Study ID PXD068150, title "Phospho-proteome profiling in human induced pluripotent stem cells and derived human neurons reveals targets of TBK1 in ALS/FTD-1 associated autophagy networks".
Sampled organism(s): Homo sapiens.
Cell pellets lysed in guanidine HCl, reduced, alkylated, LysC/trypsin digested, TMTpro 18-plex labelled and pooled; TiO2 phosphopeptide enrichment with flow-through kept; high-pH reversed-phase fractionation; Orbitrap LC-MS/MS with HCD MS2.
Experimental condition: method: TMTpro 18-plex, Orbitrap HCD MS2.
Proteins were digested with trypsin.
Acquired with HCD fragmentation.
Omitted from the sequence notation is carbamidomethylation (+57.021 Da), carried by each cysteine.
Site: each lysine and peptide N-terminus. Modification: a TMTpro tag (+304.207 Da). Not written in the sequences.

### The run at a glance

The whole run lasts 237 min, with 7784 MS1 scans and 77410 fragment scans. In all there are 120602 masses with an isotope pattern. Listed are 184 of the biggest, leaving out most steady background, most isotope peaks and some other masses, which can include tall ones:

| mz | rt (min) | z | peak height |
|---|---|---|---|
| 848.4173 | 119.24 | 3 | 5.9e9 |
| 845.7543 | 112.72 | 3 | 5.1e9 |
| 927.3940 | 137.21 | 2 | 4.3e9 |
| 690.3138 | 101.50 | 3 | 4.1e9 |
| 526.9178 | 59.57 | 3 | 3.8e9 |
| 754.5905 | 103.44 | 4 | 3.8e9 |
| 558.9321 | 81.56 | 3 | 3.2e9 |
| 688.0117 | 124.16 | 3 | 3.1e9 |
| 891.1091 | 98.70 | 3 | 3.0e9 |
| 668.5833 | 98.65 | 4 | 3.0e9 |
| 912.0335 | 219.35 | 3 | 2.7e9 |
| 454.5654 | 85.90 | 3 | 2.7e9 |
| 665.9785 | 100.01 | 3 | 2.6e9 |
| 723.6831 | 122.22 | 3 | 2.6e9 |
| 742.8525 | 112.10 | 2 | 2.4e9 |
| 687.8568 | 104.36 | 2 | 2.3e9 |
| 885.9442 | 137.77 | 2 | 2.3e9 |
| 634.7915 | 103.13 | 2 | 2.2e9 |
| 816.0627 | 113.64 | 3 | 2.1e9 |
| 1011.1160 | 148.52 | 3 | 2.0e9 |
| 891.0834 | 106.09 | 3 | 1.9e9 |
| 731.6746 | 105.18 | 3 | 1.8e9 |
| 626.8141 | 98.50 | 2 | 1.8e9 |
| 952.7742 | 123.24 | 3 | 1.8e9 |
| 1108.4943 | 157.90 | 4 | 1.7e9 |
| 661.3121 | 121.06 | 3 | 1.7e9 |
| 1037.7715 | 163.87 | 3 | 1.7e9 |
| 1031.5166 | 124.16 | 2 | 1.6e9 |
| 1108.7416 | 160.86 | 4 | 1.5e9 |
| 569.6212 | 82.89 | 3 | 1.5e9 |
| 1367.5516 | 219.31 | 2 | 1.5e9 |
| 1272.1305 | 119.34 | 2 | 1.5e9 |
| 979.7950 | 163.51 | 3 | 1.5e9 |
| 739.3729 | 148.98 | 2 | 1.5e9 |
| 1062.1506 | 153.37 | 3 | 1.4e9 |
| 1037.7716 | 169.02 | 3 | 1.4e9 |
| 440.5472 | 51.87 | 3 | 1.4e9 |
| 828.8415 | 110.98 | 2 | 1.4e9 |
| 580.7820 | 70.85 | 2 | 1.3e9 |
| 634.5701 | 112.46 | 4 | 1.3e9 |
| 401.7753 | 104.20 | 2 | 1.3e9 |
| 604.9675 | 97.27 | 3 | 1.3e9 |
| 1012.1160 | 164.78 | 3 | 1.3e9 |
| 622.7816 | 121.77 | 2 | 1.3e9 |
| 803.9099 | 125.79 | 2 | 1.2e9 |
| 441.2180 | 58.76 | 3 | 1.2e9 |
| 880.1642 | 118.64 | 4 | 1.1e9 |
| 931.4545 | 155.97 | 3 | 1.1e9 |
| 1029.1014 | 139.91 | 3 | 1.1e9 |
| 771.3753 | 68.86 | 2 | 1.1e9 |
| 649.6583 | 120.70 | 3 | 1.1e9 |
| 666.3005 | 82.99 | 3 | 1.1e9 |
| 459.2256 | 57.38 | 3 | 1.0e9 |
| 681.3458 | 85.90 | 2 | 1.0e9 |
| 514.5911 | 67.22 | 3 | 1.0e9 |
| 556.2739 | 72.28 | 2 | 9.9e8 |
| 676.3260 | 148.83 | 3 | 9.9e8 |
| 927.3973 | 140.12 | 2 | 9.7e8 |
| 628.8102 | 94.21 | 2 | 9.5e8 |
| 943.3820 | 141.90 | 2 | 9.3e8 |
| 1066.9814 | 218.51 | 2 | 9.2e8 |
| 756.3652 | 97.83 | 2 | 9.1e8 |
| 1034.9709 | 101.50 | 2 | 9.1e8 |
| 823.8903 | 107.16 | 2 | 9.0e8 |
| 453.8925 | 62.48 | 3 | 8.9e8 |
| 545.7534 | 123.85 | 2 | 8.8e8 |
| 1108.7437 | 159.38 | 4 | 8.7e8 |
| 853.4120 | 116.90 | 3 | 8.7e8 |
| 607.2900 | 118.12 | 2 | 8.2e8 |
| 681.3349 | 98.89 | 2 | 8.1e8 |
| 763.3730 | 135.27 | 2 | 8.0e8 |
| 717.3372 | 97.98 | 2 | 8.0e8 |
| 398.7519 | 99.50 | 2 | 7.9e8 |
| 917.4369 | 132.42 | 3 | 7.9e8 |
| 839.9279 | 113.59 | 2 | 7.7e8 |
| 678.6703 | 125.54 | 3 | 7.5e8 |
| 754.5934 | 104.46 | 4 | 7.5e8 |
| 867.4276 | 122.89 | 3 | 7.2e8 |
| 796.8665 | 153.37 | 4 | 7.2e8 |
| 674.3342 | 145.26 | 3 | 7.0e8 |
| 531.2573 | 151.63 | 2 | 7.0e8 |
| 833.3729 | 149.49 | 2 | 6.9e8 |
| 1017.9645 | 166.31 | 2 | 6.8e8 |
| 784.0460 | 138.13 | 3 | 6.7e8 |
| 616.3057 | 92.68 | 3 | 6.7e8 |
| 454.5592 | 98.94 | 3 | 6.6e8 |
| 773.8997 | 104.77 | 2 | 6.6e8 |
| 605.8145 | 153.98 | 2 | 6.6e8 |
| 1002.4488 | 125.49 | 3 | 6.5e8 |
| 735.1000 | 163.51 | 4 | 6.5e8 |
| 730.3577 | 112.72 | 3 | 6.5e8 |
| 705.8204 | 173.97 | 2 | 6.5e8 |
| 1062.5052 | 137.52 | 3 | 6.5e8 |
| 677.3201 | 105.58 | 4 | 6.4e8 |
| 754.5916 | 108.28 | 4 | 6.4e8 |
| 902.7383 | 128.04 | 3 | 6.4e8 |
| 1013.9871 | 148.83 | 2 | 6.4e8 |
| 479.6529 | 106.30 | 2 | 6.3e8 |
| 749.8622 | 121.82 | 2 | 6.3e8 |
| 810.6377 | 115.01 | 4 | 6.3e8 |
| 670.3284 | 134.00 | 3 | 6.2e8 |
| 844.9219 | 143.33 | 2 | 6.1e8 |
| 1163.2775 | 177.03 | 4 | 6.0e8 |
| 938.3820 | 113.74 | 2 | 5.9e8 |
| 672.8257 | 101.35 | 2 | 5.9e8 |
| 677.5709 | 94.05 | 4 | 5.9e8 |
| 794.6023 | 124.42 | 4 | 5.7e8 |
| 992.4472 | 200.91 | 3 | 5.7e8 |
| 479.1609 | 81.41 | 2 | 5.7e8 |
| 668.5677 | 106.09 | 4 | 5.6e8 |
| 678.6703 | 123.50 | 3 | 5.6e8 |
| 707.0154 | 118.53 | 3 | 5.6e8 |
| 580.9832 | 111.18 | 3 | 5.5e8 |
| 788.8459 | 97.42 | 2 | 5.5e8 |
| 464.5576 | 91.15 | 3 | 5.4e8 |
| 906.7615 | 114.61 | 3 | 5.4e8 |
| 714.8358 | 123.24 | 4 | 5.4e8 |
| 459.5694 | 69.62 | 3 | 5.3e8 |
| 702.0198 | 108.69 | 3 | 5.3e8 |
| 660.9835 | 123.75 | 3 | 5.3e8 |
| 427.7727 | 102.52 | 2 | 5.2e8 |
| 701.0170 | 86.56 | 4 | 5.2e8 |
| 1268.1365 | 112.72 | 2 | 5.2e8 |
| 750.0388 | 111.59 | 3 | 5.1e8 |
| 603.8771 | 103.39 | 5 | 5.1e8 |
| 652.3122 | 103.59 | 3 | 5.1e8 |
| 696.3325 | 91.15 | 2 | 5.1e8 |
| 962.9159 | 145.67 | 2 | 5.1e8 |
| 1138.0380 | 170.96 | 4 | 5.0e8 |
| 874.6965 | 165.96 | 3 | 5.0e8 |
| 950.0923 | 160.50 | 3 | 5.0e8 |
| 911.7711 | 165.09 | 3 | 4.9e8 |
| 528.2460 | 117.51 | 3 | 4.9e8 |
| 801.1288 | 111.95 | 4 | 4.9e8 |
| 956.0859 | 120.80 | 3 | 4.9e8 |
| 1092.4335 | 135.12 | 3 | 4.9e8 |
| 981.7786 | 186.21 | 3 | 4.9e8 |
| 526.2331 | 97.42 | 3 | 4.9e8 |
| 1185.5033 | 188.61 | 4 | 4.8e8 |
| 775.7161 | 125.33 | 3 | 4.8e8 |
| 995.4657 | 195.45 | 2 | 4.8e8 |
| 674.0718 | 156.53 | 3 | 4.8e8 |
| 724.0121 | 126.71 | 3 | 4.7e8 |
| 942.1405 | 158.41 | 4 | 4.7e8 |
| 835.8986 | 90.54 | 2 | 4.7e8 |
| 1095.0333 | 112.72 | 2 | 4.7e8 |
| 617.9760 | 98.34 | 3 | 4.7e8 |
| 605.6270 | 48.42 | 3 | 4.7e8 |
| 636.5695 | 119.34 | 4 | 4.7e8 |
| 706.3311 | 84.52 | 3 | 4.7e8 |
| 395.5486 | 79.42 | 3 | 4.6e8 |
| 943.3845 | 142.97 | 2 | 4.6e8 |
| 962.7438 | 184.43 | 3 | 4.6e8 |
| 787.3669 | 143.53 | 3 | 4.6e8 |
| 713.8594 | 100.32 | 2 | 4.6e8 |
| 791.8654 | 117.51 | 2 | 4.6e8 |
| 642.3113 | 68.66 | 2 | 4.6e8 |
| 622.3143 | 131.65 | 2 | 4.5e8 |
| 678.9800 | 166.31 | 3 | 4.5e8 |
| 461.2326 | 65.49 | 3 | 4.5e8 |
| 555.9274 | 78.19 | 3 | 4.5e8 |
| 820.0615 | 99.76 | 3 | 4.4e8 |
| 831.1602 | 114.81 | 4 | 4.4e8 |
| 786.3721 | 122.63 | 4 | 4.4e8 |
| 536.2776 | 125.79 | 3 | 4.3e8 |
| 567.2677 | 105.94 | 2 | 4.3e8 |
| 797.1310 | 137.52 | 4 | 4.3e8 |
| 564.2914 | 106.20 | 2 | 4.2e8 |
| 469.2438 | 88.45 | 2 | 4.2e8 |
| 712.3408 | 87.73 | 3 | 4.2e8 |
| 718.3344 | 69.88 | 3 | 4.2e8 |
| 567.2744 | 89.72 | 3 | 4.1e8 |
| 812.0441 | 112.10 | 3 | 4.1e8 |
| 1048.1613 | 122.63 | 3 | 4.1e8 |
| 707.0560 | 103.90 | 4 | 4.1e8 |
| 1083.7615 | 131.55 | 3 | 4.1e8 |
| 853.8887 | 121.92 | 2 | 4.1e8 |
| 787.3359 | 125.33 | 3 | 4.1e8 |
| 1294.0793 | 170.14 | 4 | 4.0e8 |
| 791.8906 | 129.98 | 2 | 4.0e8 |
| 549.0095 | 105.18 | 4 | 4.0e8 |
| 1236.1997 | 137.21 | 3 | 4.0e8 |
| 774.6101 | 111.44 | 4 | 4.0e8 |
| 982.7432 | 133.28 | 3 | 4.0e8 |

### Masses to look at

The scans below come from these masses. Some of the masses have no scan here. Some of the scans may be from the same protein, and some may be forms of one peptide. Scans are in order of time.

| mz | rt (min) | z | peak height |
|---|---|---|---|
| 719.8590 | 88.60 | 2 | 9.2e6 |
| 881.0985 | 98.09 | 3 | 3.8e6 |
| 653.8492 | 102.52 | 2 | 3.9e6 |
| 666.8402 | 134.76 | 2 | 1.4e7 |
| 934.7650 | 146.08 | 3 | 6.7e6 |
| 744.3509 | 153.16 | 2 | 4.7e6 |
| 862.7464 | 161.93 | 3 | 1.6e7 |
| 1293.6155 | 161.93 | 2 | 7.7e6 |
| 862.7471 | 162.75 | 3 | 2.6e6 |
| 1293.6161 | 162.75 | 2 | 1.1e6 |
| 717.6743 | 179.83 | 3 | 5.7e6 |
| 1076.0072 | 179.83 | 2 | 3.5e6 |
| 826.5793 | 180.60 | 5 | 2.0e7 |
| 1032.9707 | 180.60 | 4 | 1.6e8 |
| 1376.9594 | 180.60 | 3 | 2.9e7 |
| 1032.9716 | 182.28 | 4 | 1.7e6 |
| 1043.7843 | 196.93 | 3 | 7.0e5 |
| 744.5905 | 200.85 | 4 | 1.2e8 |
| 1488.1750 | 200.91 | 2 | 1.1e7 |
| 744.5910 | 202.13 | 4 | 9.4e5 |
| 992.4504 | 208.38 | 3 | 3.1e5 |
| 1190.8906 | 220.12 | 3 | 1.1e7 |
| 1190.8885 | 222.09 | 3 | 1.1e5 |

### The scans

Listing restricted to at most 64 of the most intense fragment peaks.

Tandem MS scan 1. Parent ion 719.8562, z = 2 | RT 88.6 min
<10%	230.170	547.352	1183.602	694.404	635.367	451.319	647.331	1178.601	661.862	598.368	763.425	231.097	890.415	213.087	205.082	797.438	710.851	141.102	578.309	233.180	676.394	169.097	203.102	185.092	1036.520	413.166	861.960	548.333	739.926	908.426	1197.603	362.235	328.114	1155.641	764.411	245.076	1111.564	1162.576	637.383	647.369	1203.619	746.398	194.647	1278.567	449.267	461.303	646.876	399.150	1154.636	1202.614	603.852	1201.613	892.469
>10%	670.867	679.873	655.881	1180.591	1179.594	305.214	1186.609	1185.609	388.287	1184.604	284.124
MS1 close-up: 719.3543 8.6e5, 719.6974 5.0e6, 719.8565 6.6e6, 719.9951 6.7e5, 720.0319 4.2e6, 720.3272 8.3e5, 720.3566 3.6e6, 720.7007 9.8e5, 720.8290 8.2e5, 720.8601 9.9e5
Likeliest peptide: GSES(+79.97)GGEK
P(correct): 99%
Source protein: Sal-like protein 2 (SALL2, Q9Y467)
Annotation:
y1 451.32
y3 637.38
y4 694.40
b1 362.24
b2 449.27
b3 578.31
y4-H2O 676.39
y5-H3PO4 763.43
y6-H3PO4 892.47
b4-H3PO4 647.33
b7-H3PO4 890.42
p-H3PO4^2 670.87
p-H2O^2 710.85
whole tag 305.21

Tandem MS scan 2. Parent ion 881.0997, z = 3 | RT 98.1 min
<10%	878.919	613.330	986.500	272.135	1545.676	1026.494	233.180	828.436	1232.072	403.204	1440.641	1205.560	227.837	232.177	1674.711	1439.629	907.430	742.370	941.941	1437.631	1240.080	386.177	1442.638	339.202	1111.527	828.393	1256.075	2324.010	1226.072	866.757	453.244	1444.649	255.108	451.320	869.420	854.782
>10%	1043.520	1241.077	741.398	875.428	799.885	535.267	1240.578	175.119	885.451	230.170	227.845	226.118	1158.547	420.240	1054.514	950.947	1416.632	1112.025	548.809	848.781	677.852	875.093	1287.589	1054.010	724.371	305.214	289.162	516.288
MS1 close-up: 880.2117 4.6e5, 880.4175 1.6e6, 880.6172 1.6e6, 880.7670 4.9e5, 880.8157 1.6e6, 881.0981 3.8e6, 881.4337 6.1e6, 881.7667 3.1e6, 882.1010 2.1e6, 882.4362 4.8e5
Likeliest peptide: DDKEEEEDGTGSPQLNNR
P(correct): 99%
Source protein: Beta-arrestin-1 (ARRB1, P49407)
Annotation:
y1 175.12
y2 289.16
y3 403.20
y4 516.29
y6 741.40
y7 828.44
y8 885.45
y9 986.50
y10 1043.52
y11 1158.55
y12 1287.59
y13 1416.63
y14 1545.68
y15 1674.71
y16^2 1054.01
y17^2 1111.53
b1 420.24
b2 535.27
b4^2 548.81
b5^2 613.33
b6^2 677.85
b7^2 742.37
b8^2 799.89
b9^2 828.39
b10^2 878.92
b11^2 907.43
b12^2 950.95
y2-NH3 272.14
y3-NH3 386.18
y6-NH3 724.37
y10-NH3 1026.49
b12-H2O^2 941.94
p-H2O^3 875.09
p-NH3^3 875.43
PQ internal 226.12
PQL internal 339.20
PQLN internal 453.24
whole tag 305.21
y16^2 iso1 1054.51
y17^2 iso1 1112.03

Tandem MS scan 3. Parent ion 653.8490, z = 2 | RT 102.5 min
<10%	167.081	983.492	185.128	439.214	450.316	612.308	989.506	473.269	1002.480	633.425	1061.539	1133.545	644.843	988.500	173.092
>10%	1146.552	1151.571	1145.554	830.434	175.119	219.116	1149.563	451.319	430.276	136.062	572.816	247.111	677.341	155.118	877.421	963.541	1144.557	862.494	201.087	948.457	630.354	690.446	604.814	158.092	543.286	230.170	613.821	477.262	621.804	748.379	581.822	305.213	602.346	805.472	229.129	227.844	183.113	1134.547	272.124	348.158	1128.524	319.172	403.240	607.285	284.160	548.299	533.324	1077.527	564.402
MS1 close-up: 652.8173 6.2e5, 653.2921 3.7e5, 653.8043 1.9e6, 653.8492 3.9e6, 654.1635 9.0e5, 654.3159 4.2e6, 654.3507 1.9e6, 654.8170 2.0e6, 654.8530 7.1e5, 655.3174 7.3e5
Likeliest peptide: GDAEAEALAR
P(correct): 99%
Source protein: Solute carrier family 12 member 9 (SLC12A9, Q9BXP2)
Annotation:
y1 175.12
y4 430.28
y6 630.35
y8 830.43
b2 477.26
b3 548.30
b4 677.34
b5 748.38
b6 877.42
b7 948.46
b8 1061.54
y1-NH3 158.09
y2-NH3 229.13
p-H2O^2 644.84
AEA internal 272.12
whole tag 305.21

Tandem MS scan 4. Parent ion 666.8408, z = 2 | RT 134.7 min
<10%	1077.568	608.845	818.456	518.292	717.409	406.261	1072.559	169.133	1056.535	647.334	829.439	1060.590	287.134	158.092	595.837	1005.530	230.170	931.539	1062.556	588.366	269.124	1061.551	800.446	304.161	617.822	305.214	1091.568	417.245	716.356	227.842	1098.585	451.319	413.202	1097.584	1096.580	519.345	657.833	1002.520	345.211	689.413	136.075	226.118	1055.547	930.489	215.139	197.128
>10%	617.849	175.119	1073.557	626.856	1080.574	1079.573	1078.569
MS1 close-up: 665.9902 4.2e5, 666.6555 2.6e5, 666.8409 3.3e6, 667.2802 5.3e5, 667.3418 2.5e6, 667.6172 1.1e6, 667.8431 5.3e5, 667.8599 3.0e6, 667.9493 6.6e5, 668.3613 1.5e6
Likeliest peptide: TIS(+79.97)ETIER
P(correct): 99%
Source protein: Threonine--tRNA ligase 1, cytoplasmic (TARS1, P26639)
Annotation:
y1 175.12
y2 304.16
y3 417.25
y4 518.29
y5 647.33
b1 406.26
b2 519.35
y1-NH3 158.09
y2-NH3 287.13
y6-H3PO4 716.36
y7-H3PO4 829.44
b3-H3PO4 588.37
b4-H3PO4 717.41
b5-H3PO4 818.46
b6-H3PO4 931.54
b7-H3PO4 1060.59
p-H3PO4^2 617.85
p-H2O^2 657.83
TI-H2O internal 197.13
TI internal 215.14
whole tag 305.21

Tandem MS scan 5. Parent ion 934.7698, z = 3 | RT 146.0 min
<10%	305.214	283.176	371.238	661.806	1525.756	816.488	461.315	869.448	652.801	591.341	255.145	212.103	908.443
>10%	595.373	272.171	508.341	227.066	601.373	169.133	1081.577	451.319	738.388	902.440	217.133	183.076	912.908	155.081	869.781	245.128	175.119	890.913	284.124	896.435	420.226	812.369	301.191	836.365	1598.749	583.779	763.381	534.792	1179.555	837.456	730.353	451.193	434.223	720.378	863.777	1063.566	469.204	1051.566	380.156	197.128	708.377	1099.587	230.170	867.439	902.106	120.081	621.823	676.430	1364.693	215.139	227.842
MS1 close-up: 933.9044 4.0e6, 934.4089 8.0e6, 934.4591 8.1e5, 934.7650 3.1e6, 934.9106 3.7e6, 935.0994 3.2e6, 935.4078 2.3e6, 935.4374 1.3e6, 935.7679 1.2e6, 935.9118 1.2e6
Likeliest peptide: RAS(+79.97)PAPSDSSPGEPFVGGPVSS(+79.97)PR
P(correct): 80%
Alternatives: RAS(+79.97)PAPSDSSPGEPFVGGPVS(+79.97)SPR [5%]
Source protein: PH domain leucine-rich repeat-containing protein phosphatase 1 (PHLPP1, O60346)
Annotation (top candidate):
y1 175.12
y2 272.17
y8 836.37
y11 1179.56
b1 461.32
b5 867.44
b5^2 434.22
b8^2 583.78
b13^2 812.37
y2-NH3 255.15
y8-H3PO4 738.39
y9-H3PO4 837.46
y11-H3PO4 1081.58
y14-H3PO4 1364.69
b3-H3PO4 601.37
b3-H3PO4^2 301.19
b8-H3PO4^2 534.79
b10-H3PO4^2 621.82
b10-H2O^2 661.81
b13-H3PO4 1525.76
b13-H3PO4^2 763.38
p-H3PO4^3 902.11
GGP internal 212.10
PGE internal 284.12
Imm-F 120.08
whole tag 305.21
p-H3PO4^3 iso1 902.44

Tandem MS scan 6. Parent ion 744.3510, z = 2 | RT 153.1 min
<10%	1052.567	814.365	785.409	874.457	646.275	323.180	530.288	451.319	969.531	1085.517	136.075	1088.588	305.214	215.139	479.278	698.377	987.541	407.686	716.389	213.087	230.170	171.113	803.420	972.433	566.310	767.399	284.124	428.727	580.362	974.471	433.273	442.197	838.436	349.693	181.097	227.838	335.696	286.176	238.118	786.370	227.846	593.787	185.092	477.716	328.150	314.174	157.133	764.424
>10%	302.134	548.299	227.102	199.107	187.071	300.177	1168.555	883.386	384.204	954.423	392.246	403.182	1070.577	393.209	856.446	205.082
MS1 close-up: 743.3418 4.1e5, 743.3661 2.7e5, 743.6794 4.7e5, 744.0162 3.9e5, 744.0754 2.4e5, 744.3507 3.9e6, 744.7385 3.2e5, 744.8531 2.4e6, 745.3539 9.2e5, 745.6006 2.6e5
Likeliest peptide: SSS(+79.97)PASALTPEG
P(correct): 75%
Alternatives: anything else [25%]
Source protein: Sal-like protein 2 (SALL2, Q9Y467), if the peptide is right
Annotation:
y2 205.08
y3 302.13
y4 403.18
b1 392.25
b2 479.28
b3 646.28
b5 814.37
b7 972.43
b8 1085.52
y2-H2O 187.07
y3-H2O 284.12
b3-H3PO4 548.30
b5-H3PO4 716.39
b6-H3PO4 803.42
b6-H2O 883.39
b7-H3PO4 874.46
b7-H2O 954.42
b8-H3PO4 987.54
b9-H3PO4 1088.59
b9-H2O 1168.56
a5 786.37
TP-CO internal 171.11
TP-H2O internal 181.10
TP internal 199.11
LT internal 215.14
PE internal 227.10
ALT internal 286.18
TPE internal 328.15
whole tag 305.21

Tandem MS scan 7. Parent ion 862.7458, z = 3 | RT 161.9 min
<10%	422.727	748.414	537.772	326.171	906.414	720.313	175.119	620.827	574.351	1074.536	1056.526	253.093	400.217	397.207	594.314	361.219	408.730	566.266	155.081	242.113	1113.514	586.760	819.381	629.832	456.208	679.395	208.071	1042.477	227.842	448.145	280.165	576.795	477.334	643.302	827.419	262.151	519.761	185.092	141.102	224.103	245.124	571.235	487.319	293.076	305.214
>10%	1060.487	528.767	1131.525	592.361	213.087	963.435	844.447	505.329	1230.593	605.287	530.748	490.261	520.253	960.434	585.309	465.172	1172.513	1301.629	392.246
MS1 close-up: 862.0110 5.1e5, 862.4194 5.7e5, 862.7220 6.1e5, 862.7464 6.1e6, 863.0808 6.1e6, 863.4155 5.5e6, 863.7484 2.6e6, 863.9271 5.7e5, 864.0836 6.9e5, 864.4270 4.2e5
Likeliest peptide: SISSS(+79.97)NPDLAVAPGSVDDEVSR
P(correct): 95%
Alternatives: SISS(+79.97)SNPDLAVAPGSVDDEVSR [5%]
Source protein: Dedicator of cytokinesis protein 6 (DOCK6, Q96HP0)
Annotation (top candidate):
y1 175.12
y2 262.15
y3 361.22
y4 490.26
y5 605.29
y6 720.31
y7 819.38
y8 906.41
y9 963.44
y10 1060.49
y10^2 530.75
y11 1131.53
y11^2 566.27
y12 1230.59
y13 1301.63
b1 392.25
b2 505.33
b3 592.36
b4 679.40
b6 960.43
b8 1172.51
y2-NH3 245.12
y10-H2O 1042.48
y11-H2O 1113.51
b2-H2O 487.32
b3-H2O 574.35
b5-H3PO4 748.41
b8-H3PO4 1074.54
a2 477.33
PG internal 155.08
PD-CO internal 185.09
PD internal 213.09
PGS-H2O internal 224.10
PGS internal 242.11
PDL internal 326.17
PDLA internal 397.21
PGSVD internal 456.21
PGSVDD internal 571.24
whole tag 305.21

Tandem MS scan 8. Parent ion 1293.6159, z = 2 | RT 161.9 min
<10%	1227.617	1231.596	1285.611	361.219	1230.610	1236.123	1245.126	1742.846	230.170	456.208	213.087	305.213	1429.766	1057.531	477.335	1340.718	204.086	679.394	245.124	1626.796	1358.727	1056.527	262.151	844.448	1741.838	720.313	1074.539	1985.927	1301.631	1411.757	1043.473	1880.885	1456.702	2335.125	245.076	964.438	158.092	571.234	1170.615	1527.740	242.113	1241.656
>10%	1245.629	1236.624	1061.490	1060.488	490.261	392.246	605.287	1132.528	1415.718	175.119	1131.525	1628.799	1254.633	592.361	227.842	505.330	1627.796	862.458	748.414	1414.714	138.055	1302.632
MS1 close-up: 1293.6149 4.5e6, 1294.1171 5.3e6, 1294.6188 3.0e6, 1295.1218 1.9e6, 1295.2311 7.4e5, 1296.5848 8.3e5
The same neutral mass as scan 7, at another charge and at about the same time. Shared peaks include that scan's y2, y3, y4, y5, y6, y10, y11 and y13.
Likeliest peptide: SISSS(+79.97)NPDLAVAPGSVDDEVSR
P(correct): 95%
Source protein: Dedicator of cytokinesis protein 6 (DOCK6, Q96HP0)
Annotation:
y1 175.12
y2 262.15
y3 361.22
y4 490.26
y5 605.29
y6 720.31
y10 1060.49
y11 1131.53
y13 1301.63
y14 1414.71
y16 1626.80
b1 392.25
b2 505.33
b3 592.36
b4 679.39
y1-NH3 158.09
y2-NH3 245.12
b5-H3PO4 748.41
b6-H3PO4 862.46
b8-H3PO4 1074.54
a2 477.34
PGS internal 242.11
PGSVD internal 456.21
PGSVDD internal 571.23
whole tag 305.21
y10 iso1 1061.49

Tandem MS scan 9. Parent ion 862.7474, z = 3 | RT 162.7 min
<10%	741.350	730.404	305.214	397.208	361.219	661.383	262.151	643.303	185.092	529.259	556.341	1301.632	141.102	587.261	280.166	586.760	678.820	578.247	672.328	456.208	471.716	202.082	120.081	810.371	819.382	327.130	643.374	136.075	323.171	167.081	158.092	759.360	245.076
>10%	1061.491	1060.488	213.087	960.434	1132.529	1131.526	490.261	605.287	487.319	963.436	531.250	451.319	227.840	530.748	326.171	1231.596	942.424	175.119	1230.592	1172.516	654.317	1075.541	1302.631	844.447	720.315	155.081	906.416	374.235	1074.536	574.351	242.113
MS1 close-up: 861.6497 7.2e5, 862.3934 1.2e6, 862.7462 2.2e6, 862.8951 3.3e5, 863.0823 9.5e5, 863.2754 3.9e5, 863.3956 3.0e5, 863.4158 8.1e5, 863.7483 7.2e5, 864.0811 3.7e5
The same neutral mass as scan 8, at another charge. A modification may sit on another residue here, which would move the fragments between the two sites. Recurring here: that scan's y2, y3, y4, y5, y6, y10, y11 and y13.
Likeliest peptide: S(+79.97)ISSSNPDLAVAPGSVDDEVSR
P(correct): 95%
Source protein: Dedicator of cytokinesis protein 6 (DOCK6, Q96HP0)
Annotation:
y1 175.12
y2 262.15
y3 361.22
y4 490.26
y5 605.29
y6 720.32
y7 819.38
y8 906.42
y9 963.44
y10 1060.49
y10^2 530.75
y11 1131.53
y12 1230.59
y13 1301.63
b3 672.33
b4 759.36
b6 960.43
b8 1172.52
y1-NH3 158.09
b2-H3PO4 487.32
b3-H3PO4 574.35
b3-H2O 654.32
b4-H3PO4 661.38
b4-H2O 741.35
b6-H2O 942.42
b8-H3PO4 1074.54
PG internal 155.08
PD-CO internal 185.09
SN internal 202.08
PD internal 213.09
PGS internal 242.11
DE internal 245.08
PDL internal 326.17
NPD internal 327.13
PDLA internal 397.21
PGSVD internal 456.21
whole tag 305.21
y10^2 iso1 531.25
y10 iso1 1061.49
b8-H3PO4 iso1 1075.54
y11 iso1 1132.53
y12 iso1 1231.60
y13 iso1 1302.63

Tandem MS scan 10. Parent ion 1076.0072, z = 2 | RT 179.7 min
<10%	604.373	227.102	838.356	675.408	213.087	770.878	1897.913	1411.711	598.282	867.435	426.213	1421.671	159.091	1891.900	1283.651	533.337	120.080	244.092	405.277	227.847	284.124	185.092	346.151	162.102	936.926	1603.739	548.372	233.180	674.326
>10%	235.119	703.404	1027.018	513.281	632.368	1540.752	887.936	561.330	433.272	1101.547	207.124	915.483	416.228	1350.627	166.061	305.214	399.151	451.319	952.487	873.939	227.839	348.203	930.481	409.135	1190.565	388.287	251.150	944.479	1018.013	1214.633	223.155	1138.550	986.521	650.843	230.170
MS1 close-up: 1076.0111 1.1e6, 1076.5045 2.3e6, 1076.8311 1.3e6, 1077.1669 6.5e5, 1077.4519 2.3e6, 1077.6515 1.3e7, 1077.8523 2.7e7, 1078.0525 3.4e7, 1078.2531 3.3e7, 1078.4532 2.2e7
Likeliest peptide: QQAAPDADLS(+79.97)QEPHLF
P(correct): 99%
Source protein: Fanconi anemia group A protein (FANCA, O15360)
Annotation:
y3 416.23
y4 513.28
b1 433.27
b2 561.33
b3 632.37
b4 703.40
b6 915.48
b7 986.52
b8 1101.55
b9 1214.63
b14^2 936.93
y8-H3PO4 952.49
y10-H3PO4 1138.55
y12-H3PO4 1350.63
y13-H3PO4 1421.67
b10-H3PO4 1283.65
b11-H3PO4 1411.71
b12-H3PO4 1540.75
b14-H3PO4^2 887.94
b15-H3PO4^2 944.48
a1 405.28
a2 533.34
a3 604.37
a4 675.41
p-H3PO4^2 1027.02
PD-CO internal 185.09
PH-CO internal 207.12
PD internal 213.09
HL-CO internal 223.16
EP internal 227.10
PH internal 235.12
HL internal 251.15
APD internal 284.12
PHL internal 348.20
PDAD internal 399.15
Imm-F 120.08
whole tag 305.21

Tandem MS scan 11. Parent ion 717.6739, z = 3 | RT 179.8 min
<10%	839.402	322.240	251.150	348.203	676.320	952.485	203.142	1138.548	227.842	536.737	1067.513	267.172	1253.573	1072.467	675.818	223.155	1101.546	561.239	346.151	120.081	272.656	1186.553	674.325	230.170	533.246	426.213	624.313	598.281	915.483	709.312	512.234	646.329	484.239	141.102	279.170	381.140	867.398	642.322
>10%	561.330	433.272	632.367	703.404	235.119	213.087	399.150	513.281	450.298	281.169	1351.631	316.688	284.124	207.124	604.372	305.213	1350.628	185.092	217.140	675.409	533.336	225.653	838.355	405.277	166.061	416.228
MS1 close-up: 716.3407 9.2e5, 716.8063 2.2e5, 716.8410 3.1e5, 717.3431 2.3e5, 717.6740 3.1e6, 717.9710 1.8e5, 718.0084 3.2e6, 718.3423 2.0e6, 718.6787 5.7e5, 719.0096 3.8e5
The same neutral mass as scan 10, at another charge and at about the same time. Shared peaks include scan 10's b1, b2, b3, b4, b6, b8, y3 and y4.
Likeliest peptide: QQAAPDADLS(+79.97)QEPHLF
P(correct): 99%
Source protein: Fanconi anemia group A protein (FANCA, O15360)
Annotation:
y2 279.17
y3 416.23
y4 513.28
y5 642.32
b1 433.27
b2 561.33
b3 632.37
b4 703.40
b6 915.48
b8 1101.55
y5-H2O 624.31
y7-H3PO4 839.40
y8-H3PO4 952.49
y9-H3PO4 1067.51
y10-H3PO4 1138.55
y11-H3PO4 1253.57
y12-H3PO4 1350.63
y12-H3PO4^2 675.82
a1 405.28
a2 533.34
a3 604.37
a4 675.41
PD-CO internal 185.09
PH-CO internal 207.12
PD internal 213.09
HL-CO internal 223.16
PH internal 235.12
HL internal 251.15
APD internal 284.12
PHL internal 348.20
PDAD internal 399.15
PDADL internal 512.23
Imm-F 120.08
whole tag 305.21
y12-H3PO4^2 iso1 676.32
y12-H3PO4 iso1 1351.63

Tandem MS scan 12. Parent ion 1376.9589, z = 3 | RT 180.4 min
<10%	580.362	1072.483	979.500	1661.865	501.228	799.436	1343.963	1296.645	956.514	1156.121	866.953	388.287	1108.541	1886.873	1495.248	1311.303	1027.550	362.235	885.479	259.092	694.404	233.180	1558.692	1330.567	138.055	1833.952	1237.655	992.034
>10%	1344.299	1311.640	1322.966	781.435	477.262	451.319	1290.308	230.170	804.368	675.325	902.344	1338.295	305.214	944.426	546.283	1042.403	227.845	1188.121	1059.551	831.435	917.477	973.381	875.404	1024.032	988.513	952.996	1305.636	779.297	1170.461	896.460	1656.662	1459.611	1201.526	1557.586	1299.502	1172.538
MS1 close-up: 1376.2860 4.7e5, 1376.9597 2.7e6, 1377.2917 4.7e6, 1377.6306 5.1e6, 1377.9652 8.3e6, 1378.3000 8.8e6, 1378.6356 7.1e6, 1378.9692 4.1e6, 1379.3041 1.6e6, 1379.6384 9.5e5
Likeliest peptide: GDS(+79.97)EEAS(+79.97)GAEEEVGTVAAAATAGKEM(+15.99)DSNEK
P(correct): 99%
Source protein: Sal-like protein 2 (SALL2, Q9Y467)
Annotation:
y1 451.32
y2 580.36
y3 694.40
y4 781.44
y5 896.46
y7 1172.54
y9 1661.87
y9^2 831.44
y10^2 866.95
y11 1833.95
y11^2 917.48
y12^2 953.00
y13^2 988.51
y14^2 1024.03
y15^2 1059.55
y18^2 1188.12
y19^2 1237.66
y24^2 1495.25
b1 362.24
b2 477.26
b5 902.34
b6 973.38
y7-CH4SO 1108.54
y9-CH4SO^2 799.44
y11-CH4SO^2 885.48
y13-CH4SO^2 956.51
y13-H2O^2 979.50
y14-CH4SO^2 992.03
y15-CH4SO^2 1027.55
y18-CH4SO^2 1156.12
b3-H3PO4 546.28
b4-H3PO4 675.33
b5-H3PO4 804.37
b6-H3PO4 875.40
b7-H3PO4 1042.40
b9-H3PO4 1170.46
b10-H3PO4 1299.50
b12-H3PO4 1557.59
b13-H3PO4 1656.66
p-H3PO4^3 1344.30
EE internal 259.09
whole tag 305.21

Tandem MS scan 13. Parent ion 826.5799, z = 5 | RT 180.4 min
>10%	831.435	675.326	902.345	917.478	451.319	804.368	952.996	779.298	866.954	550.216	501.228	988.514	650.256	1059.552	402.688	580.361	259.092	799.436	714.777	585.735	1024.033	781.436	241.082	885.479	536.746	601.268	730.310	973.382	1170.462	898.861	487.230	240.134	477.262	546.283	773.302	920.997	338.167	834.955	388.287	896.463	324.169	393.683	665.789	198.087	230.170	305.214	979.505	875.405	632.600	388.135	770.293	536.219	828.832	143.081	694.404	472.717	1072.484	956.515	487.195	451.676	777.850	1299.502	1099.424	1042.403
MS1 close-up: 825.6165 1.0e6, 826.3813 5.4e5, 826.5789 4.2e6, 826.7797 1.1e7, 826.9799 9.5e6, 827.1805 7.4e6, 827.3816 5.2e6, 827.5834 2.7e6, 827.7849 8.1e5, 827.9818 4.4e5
Same neutral mass as scan 12, at another charge and at about the same time. Shared peaks include that scan's y5, y9^2, y10^2, y11^2, y12^2, y13^2, y14^2 and y15^2.
Likeliest peptide: GDS(+79.97)EEAS(+79.97)GAEEEVGTVAAAATAGKEM(+15.99)DSNEK
P(correct): 99%
Source protein: Sal-like protein 2 (SALL2, Q9Y467)
Annotation:
y1 451.32
y2 580.36
y3 694.40
y4 781.44
y5 896.46
y9^2 831.44
y10^2 866.95
y11^2 917.48
y12^2 953.00
y13^2 988.51
y14^2 1024.03
y15^2 1059.55
b2 477.26
b4 773.30
b5 902.35
b6 973.38
y9-CH4SO^2 799.44
y10-CH4SO^2 834.96
y11-CH4SO^2 885.48
y12-CH4SO^2 921.00
y13-CH4SO^2 956.52
y13-H2O^2 979.51
b3-H3PO4 546.28
b4-H3PO4 675.33
b5-H3PO4 804.37
b6-H3PO4 875.41
b7-H3PO4 1042.40
b8-H3PO4 1099.42
b9-H3PO4 1170.46
b10-H3PO4 1299.50
AA internal 143.08
EE-H2O internal 241.08
EE internal 259.09
EEE internal 388.14
whole tag 305.21

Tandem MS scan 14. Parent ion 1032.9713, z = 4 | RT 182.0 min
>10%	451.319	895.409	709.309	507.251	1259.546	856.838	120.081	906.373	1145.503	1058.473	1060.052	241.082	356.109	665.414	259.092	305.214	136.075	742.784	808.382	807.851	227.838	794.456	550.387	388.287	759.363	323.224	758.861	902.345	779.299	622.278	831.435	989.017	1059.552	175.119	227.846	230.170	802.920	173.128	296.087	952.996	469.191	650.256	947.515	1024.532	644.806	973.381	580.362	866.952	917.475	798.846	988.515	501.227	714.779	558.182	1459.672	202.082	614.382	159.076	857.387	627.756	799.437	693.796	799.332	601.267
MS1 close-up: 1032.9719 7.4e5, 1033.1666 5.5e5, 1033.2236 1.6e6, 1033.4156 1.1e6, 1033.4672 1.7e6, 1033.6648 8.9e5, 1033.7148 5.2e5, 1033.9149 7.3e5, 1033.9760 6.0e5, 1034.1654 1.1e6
The same neutral mass as scan 12, in a different charge state, but 2 min later. Shared peaks include that scan's y1, y2, y9^2, y10^2, y11^2, y12^2, y13^2 and y15^2.
Likeliest peptide: GDS(+79.97)EEAS(+79.97)GAEEEVGTVAAAATAGKEM(+15.99)DSNEK
P(correct): 90%
Source protein: Sal-like protein 2 (SALL2, Q9Y467)
Annotation:
y1 451.32
y2 580.36
y8^2 802.92
y9^2 831.44
y10^2 866.95
y11^2 917.48
y12^2 953.00
y13^2 988.52
y15^2 1059.55
b5 902.35
b6 973.38
y9-CH4SO^2 799.44
whole tag 305.21
y13^2 iso1 989.02
y15^2 iso1 1060.05

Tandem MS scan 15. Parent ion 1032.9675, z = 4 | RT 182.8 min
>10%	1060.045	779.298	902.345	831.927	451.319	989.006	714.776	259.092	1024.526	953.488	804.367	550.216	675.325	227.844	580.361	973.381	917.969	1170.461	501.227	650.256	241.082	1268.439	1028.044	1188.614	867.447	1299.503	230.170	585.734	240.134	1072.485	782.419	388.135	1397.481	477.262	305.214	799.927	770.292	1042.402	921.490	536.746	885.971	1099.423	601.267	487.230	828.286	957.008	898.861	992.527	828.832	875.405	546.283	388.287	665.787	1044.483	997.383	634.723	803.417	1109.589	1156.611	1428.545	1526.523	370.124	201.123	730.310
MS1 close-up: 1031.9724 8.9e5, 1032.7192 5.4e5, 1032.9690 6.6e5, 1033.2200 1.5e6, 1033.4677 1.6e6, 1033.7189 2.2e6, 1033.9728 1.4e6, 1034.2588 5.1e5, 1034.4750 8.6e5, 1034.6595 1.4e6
Same neutral mass as scan 12, at another charge, but 2 min later. Shared peaks include that scan's b2, b5, b6, y1 and y2.
Likeliest peptide: GDS(+79.97)EEAS(+79.97)GAEEEVGTVAAAATAGKEM(+15.99)DSNEK
P(correct): 90%
Source protein: Sal-like protein 2 (SALL2, Q9Y467)
Annotation:
y1 451.32
y2 580.36
b2 477.26
b5 902.35
b6 973.38
b9 1268.44
b10 1397.48
b11 1526.52
b3-H3PO4 546.28
b4-H3PO4 675.33
b5-H3PO4 804.37
b6-H3PO4 875.41
b7-H3PO4 1042.40
b8-H3PO4 1099.42
b9-H3PO4 1170.46
b10-H3PO4 1299.50
b11-H3PO4 1428.55
EEE-H2O internal 370.12
EEE internal 388.14
whole tag 305.21

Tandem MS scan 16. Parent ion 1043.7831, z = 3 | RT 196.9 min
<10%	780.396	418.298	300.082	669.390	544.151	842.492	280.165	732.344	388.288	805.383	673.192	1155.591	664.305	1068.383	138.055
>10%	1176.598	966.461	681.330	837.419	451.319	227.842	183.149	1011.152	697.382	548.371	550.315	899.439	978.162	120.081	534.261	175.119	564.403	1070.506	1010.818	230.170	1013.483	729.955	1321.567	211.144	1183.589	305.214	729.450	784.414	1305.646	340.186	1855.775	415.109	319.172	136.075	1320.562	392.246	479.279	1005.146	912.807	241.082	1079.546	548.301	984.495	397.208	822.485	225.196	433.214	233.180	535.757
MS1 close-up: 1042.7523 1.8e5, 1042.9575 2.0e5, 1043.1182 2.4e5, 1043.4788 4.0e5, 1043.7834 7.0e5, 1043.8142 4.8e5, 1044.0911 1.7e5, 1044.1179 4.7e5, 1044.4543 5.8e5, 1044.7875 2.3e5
Likeliest peptide: SSAFSDNGLDS(+79.97)DDEEPIEGVFTNGSR
P(correct): 99%
Source protein: PH domain leucine-rich repeat-containing protein phosphatase 1 (PHLPP1, O60346)
Annotation:
y1 175.12
y3 319.17
y4 433.21
y5 534.26
y6 681.33
y7 780.40
y8 837.42
y9 966.46
y10 1079.55
y11 1176.60
y12 1305.65
b1 392.25
b2 479.28
b3 550.32
b4 697.38
b5 784.41
b6 899.44
b7 1013.48
b8 1070.51
b9 1183.59
y6-NH3 664.31
y25-H3PO4^2 1320.56
b15-H3PO4 1855.78
a4 669.39
a9 1155.59
PI-CO internal 183.15
PI internal 211.14
EPI internal 340.19
PIEG internal 397.21
Imm-F 120.08
whole tag 305.21

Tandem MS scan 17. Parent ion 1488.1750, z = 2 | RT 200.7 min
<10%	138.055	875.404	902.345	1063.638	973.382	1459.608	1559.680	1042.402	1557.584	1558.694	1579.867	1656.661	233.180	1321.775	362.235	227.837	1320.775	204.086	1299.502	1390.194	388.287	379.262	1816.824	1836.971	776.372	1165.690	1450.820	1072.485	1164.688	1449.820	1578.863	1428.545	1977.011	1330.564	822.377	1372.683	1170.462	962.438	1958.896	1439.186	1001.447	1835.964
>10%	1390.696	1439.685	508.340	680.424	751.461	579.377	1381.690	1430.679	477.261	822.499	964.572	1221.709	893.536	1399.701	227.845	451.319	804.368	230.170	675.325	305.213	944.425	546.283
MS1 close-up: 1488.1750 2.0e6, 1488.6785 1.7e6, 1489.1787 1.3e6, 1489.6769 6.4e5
Compared with scan 15, this peptide measures about 1153.51 Da lighter. The peaks in common include that scan's b2, b5, b6 and y1.
Likeliest peptide: GDS(+79.97)EEAS(+79.97)GAEEEVGTVAAAATAGK
P(correct): 99%
Source protein: Sal-like protein 2 (SALL2, Q9Y467)
Annotation:
y1 451.32
y2 508.34
y3 579.38
y4 680.42
y5 751.46
y6 822.50
y7 893.54
y8 964.57
y9 1063.64
y10 1164.69
y11 1221.71
y12 1320.78
y13 1449.82
y14 1578.86
y17 1835.96
b1 362.24
b2 477.26
b5 902.35
b6 973.38
b3-H3PO4 546.28
b4-H3PO4 675.33
b5-H3PO4 804.37
b6-H3PO4 875.40
b7-H3PO4 1042.40
b9-H3PO4 1170.46
b10-H3PO4 1299.50
b11-H3PO4 1428.55
b12-H3PO4 1557.58
b13-H3PO4 1656.66
p-H3PO4^2 1439.19
whole tag 305.21
y10 iso1 1165.69
y12 iso1 1321.78
y13 iso1 1450.82
y14 iso1 1579.87
y17 iso1 1836.97

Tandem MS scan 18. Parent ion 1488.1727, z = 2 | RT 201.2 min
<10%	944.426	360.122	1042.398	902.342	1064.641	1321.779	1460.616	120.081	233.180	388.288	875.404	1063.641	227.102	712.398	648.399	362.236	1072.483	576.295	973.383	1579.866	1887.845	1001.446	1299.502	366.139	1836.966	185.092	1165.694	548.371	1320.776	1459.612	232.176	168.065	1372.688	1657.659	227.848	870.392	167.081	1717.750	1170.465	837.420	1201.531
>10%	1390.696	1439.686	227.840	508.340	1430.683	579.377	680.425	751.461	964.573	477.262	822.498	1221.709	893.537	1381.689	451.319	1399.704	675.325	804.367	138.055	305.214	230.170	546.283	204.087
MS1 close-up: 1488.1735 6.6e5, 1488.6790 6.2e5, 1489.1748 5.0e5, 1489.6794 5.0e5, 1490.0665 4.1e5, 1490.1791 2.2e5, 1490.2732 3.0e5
Same precursor as scan 17. The peaks in common include that scan's y4, y5, y6, y7, y8, y9, y11 and y12.
Likeliest peptide: GDS(+79.97)EEAS(+79.97)GAEEEVGTVAAAATAGK
P(correct): 99%
Source protein: Sal-like protein 2 (SALL2, Q9Y467)
Annotation:
y1 451.32
y2 508.34
y3 579.38
y4 680.43
y5 751.46
y6 822.50
y7 893.54
y8 964.57
y9 1063.64
y11 1221.71
y12 1320.78
b1 362.24
b2 477.26
b5 902.34
b6 973.38
b3-H3PO4 546.28
b4-H3PO4 675.33
b5-H3PO4 804.37
b6-H3PO4 875.40
b7-H3PO4 1042.40
b9-H3PO4 1170.47
b10-H3PO4 1299.50
whole tag 305.21
y9 iso1 1064.64
y12 iso1 1321.78

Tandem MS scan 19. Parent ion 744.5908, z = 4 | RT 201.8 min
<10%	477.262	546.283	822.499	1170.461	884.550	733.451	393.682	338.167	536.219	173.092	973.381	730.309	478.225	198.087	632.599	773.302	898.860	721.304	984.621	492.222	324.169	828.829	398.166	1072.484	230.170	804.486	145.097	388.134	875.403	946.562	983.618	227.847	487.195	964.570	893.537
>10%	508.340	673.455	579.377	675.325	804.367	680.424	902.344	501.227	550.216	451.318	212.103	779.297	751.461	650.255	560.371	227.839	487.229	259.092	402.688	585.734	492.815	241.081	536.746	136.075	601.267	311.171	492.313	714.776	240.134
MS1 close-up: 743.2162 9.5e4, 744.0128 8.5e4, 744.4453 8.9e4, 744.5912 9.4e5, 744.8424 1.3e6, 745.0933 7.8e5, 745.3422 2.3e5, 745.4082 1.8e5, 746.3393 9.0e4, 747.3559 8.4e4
Same neutral mass as scan 17, in a different charge state. Recurring here: that scan's y1, y2, y3, y4, y5, y6, y7 and y8.
Likeliest peptide: GDS(+79.97)EEAS(+79.97)GAEEEVGTVAAAATAGK
P(correct): 99%
Source protein: Sal-like protein 2 (SALL2, Q9Y467)
Annotation:
y1 451.32
y2 508.34
y3 579.38
y4 680.42
y5 751.46
y6 822.50
y7 893.54
y8 964.57
b2 477.26
b4 773.30
b5 902.34
b6 973.38
y5-H2O 733.45
y6-H2O 804.49
y8-H2O 946.56
b3-H3PO4 546.28
b4-H3PO4 675.33
b5-H3PO4 804.37
b6-H3PO4 875.40
b9-H3PO4 1170.46
AT-CO internal 145.10
AT internal 173.09
EE-H2O internal 241.08
EE internal 259.09
EEE internal 388.13

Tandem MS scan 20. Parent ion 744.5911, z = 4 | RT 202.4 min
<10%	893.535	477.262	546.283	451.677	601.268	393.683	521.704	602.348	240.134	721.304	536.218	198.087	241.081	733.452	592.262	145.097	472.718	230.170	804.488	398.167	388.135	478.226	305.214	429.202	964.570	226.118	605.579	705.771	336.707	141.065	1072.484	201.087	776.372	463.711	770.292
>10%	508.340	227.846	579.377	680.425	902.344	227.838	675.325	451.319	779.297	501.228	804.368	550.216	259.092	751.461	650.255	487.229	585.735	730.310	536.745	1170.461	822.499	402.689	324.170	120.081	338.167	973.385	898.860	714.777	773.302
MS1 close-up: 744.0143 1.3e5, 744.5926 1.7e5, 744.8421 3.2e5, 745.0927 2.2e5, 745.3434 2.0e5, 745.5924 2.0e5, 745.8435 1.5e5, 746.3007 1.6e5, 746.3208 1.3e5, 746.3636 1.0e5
The same neutral mass as scan 17, at another charge, but 2 min later. Recurring here: that scan's y1, y2, y3, y4, y5, y6, y7 and y8.
Likeliest peptide: GDS(+79.97)EEAS(+79.97)GAEEEVGTVAAAATAGK
P(correct): 99%
Source protein: Sal-like protein 2 (SALL2, Q9Y467)
Annotation:
y1 451.32
y2 508.34
y3 579.38
y4 680.43
y5 751.46
y6 822.50
y7 893.54
y8 964.57
b2 477.26
b4 773.30
b5 902.34
b6 973.39
y5-H2O 733.45
y6-H2O 804.49
y11-H2O^2 602.35
b3-H3PO4 546.28
b4-H3PO4 675.33
b5-H3PO4 804.37
b9-H3PO4 1170.46
EA internal 201.09
EE-H2O internal 241.08
EE internal 259.09
EEE internal 388.14
whole tag 305.21

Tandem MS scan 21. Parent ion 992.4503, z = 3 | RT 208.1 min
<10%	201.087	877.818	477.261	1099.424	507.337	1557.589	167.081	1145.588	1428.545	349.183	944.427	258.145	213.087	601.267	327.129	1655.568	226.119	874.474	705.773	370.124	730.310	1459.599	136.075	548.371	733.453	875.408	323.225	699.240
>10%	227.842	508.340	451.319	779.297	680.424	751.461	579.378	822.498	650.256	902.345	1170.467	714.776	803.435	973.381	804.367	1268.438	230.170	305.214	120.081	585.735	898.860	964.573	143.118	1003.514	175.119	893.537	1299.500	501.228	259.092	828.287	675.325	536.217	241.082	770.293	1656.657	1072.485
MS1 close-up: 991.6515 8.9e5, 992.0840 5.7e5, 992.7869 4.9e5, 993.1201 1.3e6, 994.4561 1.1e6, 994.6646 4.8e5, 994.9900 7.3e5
The same neutral mass as scan 18, at another charge, but 7 min later. Recurring here: scan 18's y1, y2, y3, y4, y5, y6, y7 and y8.
Likeliest peptide: GDS(+79.97)EEAS(+79.97)GAEEEVGTVAAAATAGK
P(correct): 99%
Source protein: Sal-like protein 2 (SALL2, Q9Y467)
Annotation:
y1 451.32
y2 508.34
y3 579.38
y4 680.42
y5 751.46
y6 822.50
y7 893.54
y8 964.57
b2 477.26
b5 902.35
b6 973.38
b9 1268.44
b12 1655.57
y5-H2O 733.45
b4-H3PO4 675.33
b5-H3PO4 804.37
b6-H3PO4 875.41
b8-H3PO4 1099.42
b9-H3PO4 1170.47
b10-H3PO4 1299.50
b11-H3PO4 1428.55
b12-H3PO4 1557.59
b13-H3PO4 1656.66
EA internal 201.09
EE-H2O internal 241.08
VGT internal 258.15
EE internal 259.09
whole tag 305.21

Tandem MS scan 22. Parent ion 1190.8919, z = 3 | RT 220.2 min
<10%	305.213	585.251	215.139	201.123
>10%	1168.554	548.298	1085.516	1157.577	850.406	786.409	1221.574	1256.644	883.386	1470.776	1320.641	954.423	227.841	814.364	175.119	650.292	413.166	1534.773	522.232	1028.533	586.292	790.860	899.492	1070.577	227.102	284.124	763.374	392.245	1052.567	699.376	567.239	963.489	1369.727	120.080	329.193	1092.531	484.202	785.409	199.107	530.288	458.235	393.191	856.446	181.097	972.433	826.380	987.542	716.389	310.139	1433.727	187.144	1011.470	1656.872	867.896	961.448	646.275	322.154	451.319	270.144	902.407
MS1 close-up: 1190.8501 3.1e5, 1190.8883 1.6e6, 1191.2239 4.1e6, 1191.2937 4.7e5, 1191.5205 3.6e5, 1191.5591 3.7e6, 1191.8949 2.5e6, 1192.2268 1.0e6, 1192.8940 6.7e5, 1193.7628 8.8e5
Likeliest peptide: SSS(+79.97)PASALT(+79.97)PEGEATSVTLVEELSLQEAM(+15.99)R
P(correct): 75%
Alternatives: SS(+79.97)SPASALT(+79.97)PEGEATSVTLVEELSLQEAM(+15.99)R [20%]
Source protein: Sal-like protein 2 (SALL2, Q9Y467)
Annotation (top candidate):
y1 175.12
y2 322.15
y3 393.19
y4 522.23
y5 650.29
y6 763.37
y7 850.41
y8 963.49
y9 1092.53
y10 1221.57
y11 1320.64
y12 1433.73
y13 1534.77
b1 392.25
b3 646.28
b5 814.36
b7 972.43
b8 1085.52
y3-CH4SO 329.19
y4-CH4SO 458.24
y5-CH4SO 586.29
y6-CH4SO 699.38
y7-CH4SO 786.41
y8-CH4SO 899.49
y9-CH4SO 1028.53
y10-CH4SO 1157.58
y11-CH4SO 1256.64
y12-CH4SO 1369.73
y13-CH4SO 1470.78
y15-CH4SO 1656.87
b3-H3PO4 548.30
b5-H3PO4 716.39
b6-H2O 883.39
b7-H2O 954.42
b8-H3PO4 987.54
b9-H3PO4 1168.55
TL-CO internal 187.14
PE-CO internal 199.11
VT internal 201.12
TL internal 215.14
PE internal 227.10
PEG internal 284.12
PEGE internal 413.17
PEGEA internal 484.20
PEGEAT internal 585.25
whole tag 305.21

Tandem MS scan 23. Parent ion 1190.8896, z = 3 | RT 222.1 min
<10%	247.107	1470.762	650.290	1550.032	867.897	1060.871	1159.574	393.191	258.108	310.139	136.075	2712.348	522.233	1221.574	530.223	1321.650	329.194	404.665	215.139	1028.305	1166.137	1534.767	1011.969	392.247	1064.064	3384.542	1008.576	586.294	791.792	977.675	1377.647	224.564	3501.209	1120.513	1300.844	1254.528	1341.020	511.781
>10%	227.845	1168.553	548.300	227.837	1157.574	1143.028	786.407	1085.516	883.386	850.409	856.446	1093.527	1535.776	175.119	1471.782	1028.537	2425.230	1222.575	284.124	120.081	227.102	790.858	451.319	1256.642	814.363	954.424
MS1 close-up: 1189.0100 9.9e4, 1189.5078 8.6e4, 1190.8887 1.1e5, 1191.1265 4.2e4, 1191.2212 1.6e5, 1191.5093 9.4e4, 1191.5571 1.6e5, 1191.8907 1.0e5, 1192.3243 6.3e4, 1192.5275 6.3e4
Likeliest peptide: SSS(+79.97)PASALT(+79.97)PEGEATSVTLVEELSLQEAM(+15.99)R
P(correct): 65%
Alternatives: SS(+79.97)SPASALT(+79.97)PEGEATSVTLVEELSLQEAM(+15.99)R [15%]; SSS(+79.97)PAS(+79.97)ALTPEGEATSVTLVEELSLQEAM(+15.99)R [5%]; anything else [15%]
Source protein: Sal-like protein 2 (SALL2, Q9Y467)
Annotation (top candidate):
y1 175.12
y3 393.19
y4 522.23
y5 650.29
y7 850.41
y10 1221.57
y13 1534.77
b1 392.25
b5 814.36
b8 1085.52
y3-CH4SO 329.19
y5-CH4SO 586.29
y7-CH4SO 786.41
y9-CH4SO 1028.54
y10-CH4SO 1157.57
y11-CH4SO 1256.64
b3-H3PO4 548.30
b6-H2O 883.39
b7-H2O 954.42
b9-H3PO4 1168.55
GEA internal 258.11
PEG internal 284.12

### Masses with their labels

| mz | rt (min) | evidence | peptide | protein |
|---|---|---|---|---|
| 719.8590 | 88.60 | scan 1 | GSES(+79.97)GGEK | SALL2 |
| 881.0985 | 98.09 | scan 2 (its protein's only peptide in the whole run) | DDKEEEEDGTGSPQLNNR | ARRB1 (rests on one peptide) |
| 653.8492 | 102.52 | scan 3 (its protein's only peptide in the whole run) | GDAEAEALAR | SLC12A9 (rests on one peptide) |
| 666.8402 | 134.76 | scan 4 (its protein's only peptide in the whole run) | TIS(+79.97)ETIER | TARS1 (rests on one peptide) |
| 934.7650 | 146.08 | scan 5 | RAS(+79.97)PAPSDSSPGEPFVGGPVSS(+79.97)PR (site uncertain) | PHLPP1 |
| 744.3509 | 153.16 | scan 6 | SSS(+79.97)PASALTPEG (uncertain) | SALL2, if the peptide is right |
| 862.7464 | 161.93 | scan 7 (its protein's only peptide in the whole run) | SISSS(+79.97)NPDLAVAPGSVDDEVSR (site uncertain) | DOCK6 (rests on one peptide) |
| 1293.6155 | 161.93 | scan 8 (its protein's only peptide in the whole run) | SISSS(+79.97)NPDLAVAPGSVDDEVSR | DOCK6 (rests on one peptide) |
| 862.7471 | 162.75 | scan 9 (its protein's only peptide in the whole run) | S(+79.97)ISSSNPDLAVAPGSVDDEVSR | DOCK6 (rests on one peptide) |
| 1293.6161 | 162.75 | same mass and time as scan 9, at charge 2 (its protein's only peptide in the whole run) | S(+79.97)ISSSNPDLAVAPGSVDDEVSR | DOCK6 (rests on one peptide) |
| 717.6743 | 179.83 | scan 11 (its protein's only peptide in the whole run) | QQAAPDADLS(+79.97)QEPHLF | FANCA (rests on one peptide) |
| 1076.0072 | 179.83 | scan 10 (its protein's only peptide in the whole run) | QQAAPDADLS(+79.97)QEPHLF | FANCA (rests on one peptide) |
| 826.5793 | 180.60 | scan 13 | GDS(+79.97)EEAS(+79.97)GAEEEVGTVAAAATAGKEM(+15.99)DSNEK | SALL2 |
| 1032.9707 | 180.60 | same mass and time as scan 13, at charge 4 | GDS(+79.97)EEAS(+79.97)GAEEEVGTVAAAATAGKEM(+15.99)DSNEK | SALL2 |
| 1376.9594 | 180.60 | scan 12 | GDS(+79.97)EEAS(+79.97)GAEEEVGTVAAAATAGKEM(+15.99)DSNEK | SALL2 |
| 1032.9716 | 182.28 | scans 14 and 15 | GDS(+79.97)EEAS(+79.97)GAEEEVGTVAAAATAGKEM(+15.99)DSNEK | SALL2 |
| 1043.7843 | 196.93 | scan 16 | SSAFSDNGLDS(+79.97)DDEEPIEGVFTNGSR | PHLPP1 |
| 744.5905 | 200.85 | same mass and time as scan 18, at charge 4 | GDS(+79.97)EEAS(+79.97)GAEEEVGTVAAAATAGK | SALL2 |
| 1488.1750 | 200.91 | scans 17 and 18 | GDS(+79.97)EEAS(+79.97)GAEEEVGTVAAAATAGK | SALL2 |
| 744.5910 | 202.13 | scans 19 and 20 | GDS(+79.97)EEAS(+79.97)GAEEEVGTVAAAATAGK | SALL2 |
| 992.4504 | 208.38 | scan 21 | GDS(+79.97)EEAS(+79.97)GAEEEVGTVAAAATAGK | SALL2 |
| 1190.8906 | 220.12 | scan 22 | SSS(+79.97)PASALT(+79.97)PEGEATSVTLVEELSLQEAM(+15.99)R (site uncertain) | SALL2 |
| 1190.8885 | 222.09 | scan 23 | SSS(+79.97)PASALT(+79.97)PEGEATSVTLVEELSLQEAM(+15.99)R (site uncertain) | SALL2 |

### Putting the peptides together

- Scans 1, 12, 13, 14, 15, 17, 18, 19, 20, 21, 22 and 23: 4 peptides of Sal-like protein 2 (SALL2, Q9Y467). These scans cover residues 787-794, 800-830 and 872-901 of its 1007 residues. Scan 6 may belong here too.
- Scans 5 and 16: 2 peptides of PH domain leucine-rich repeat-containing protein phosphatase 1 (PHLPP1, O60346). These scans cover residues 315-338 and 1537-1562 of its 1717 residues.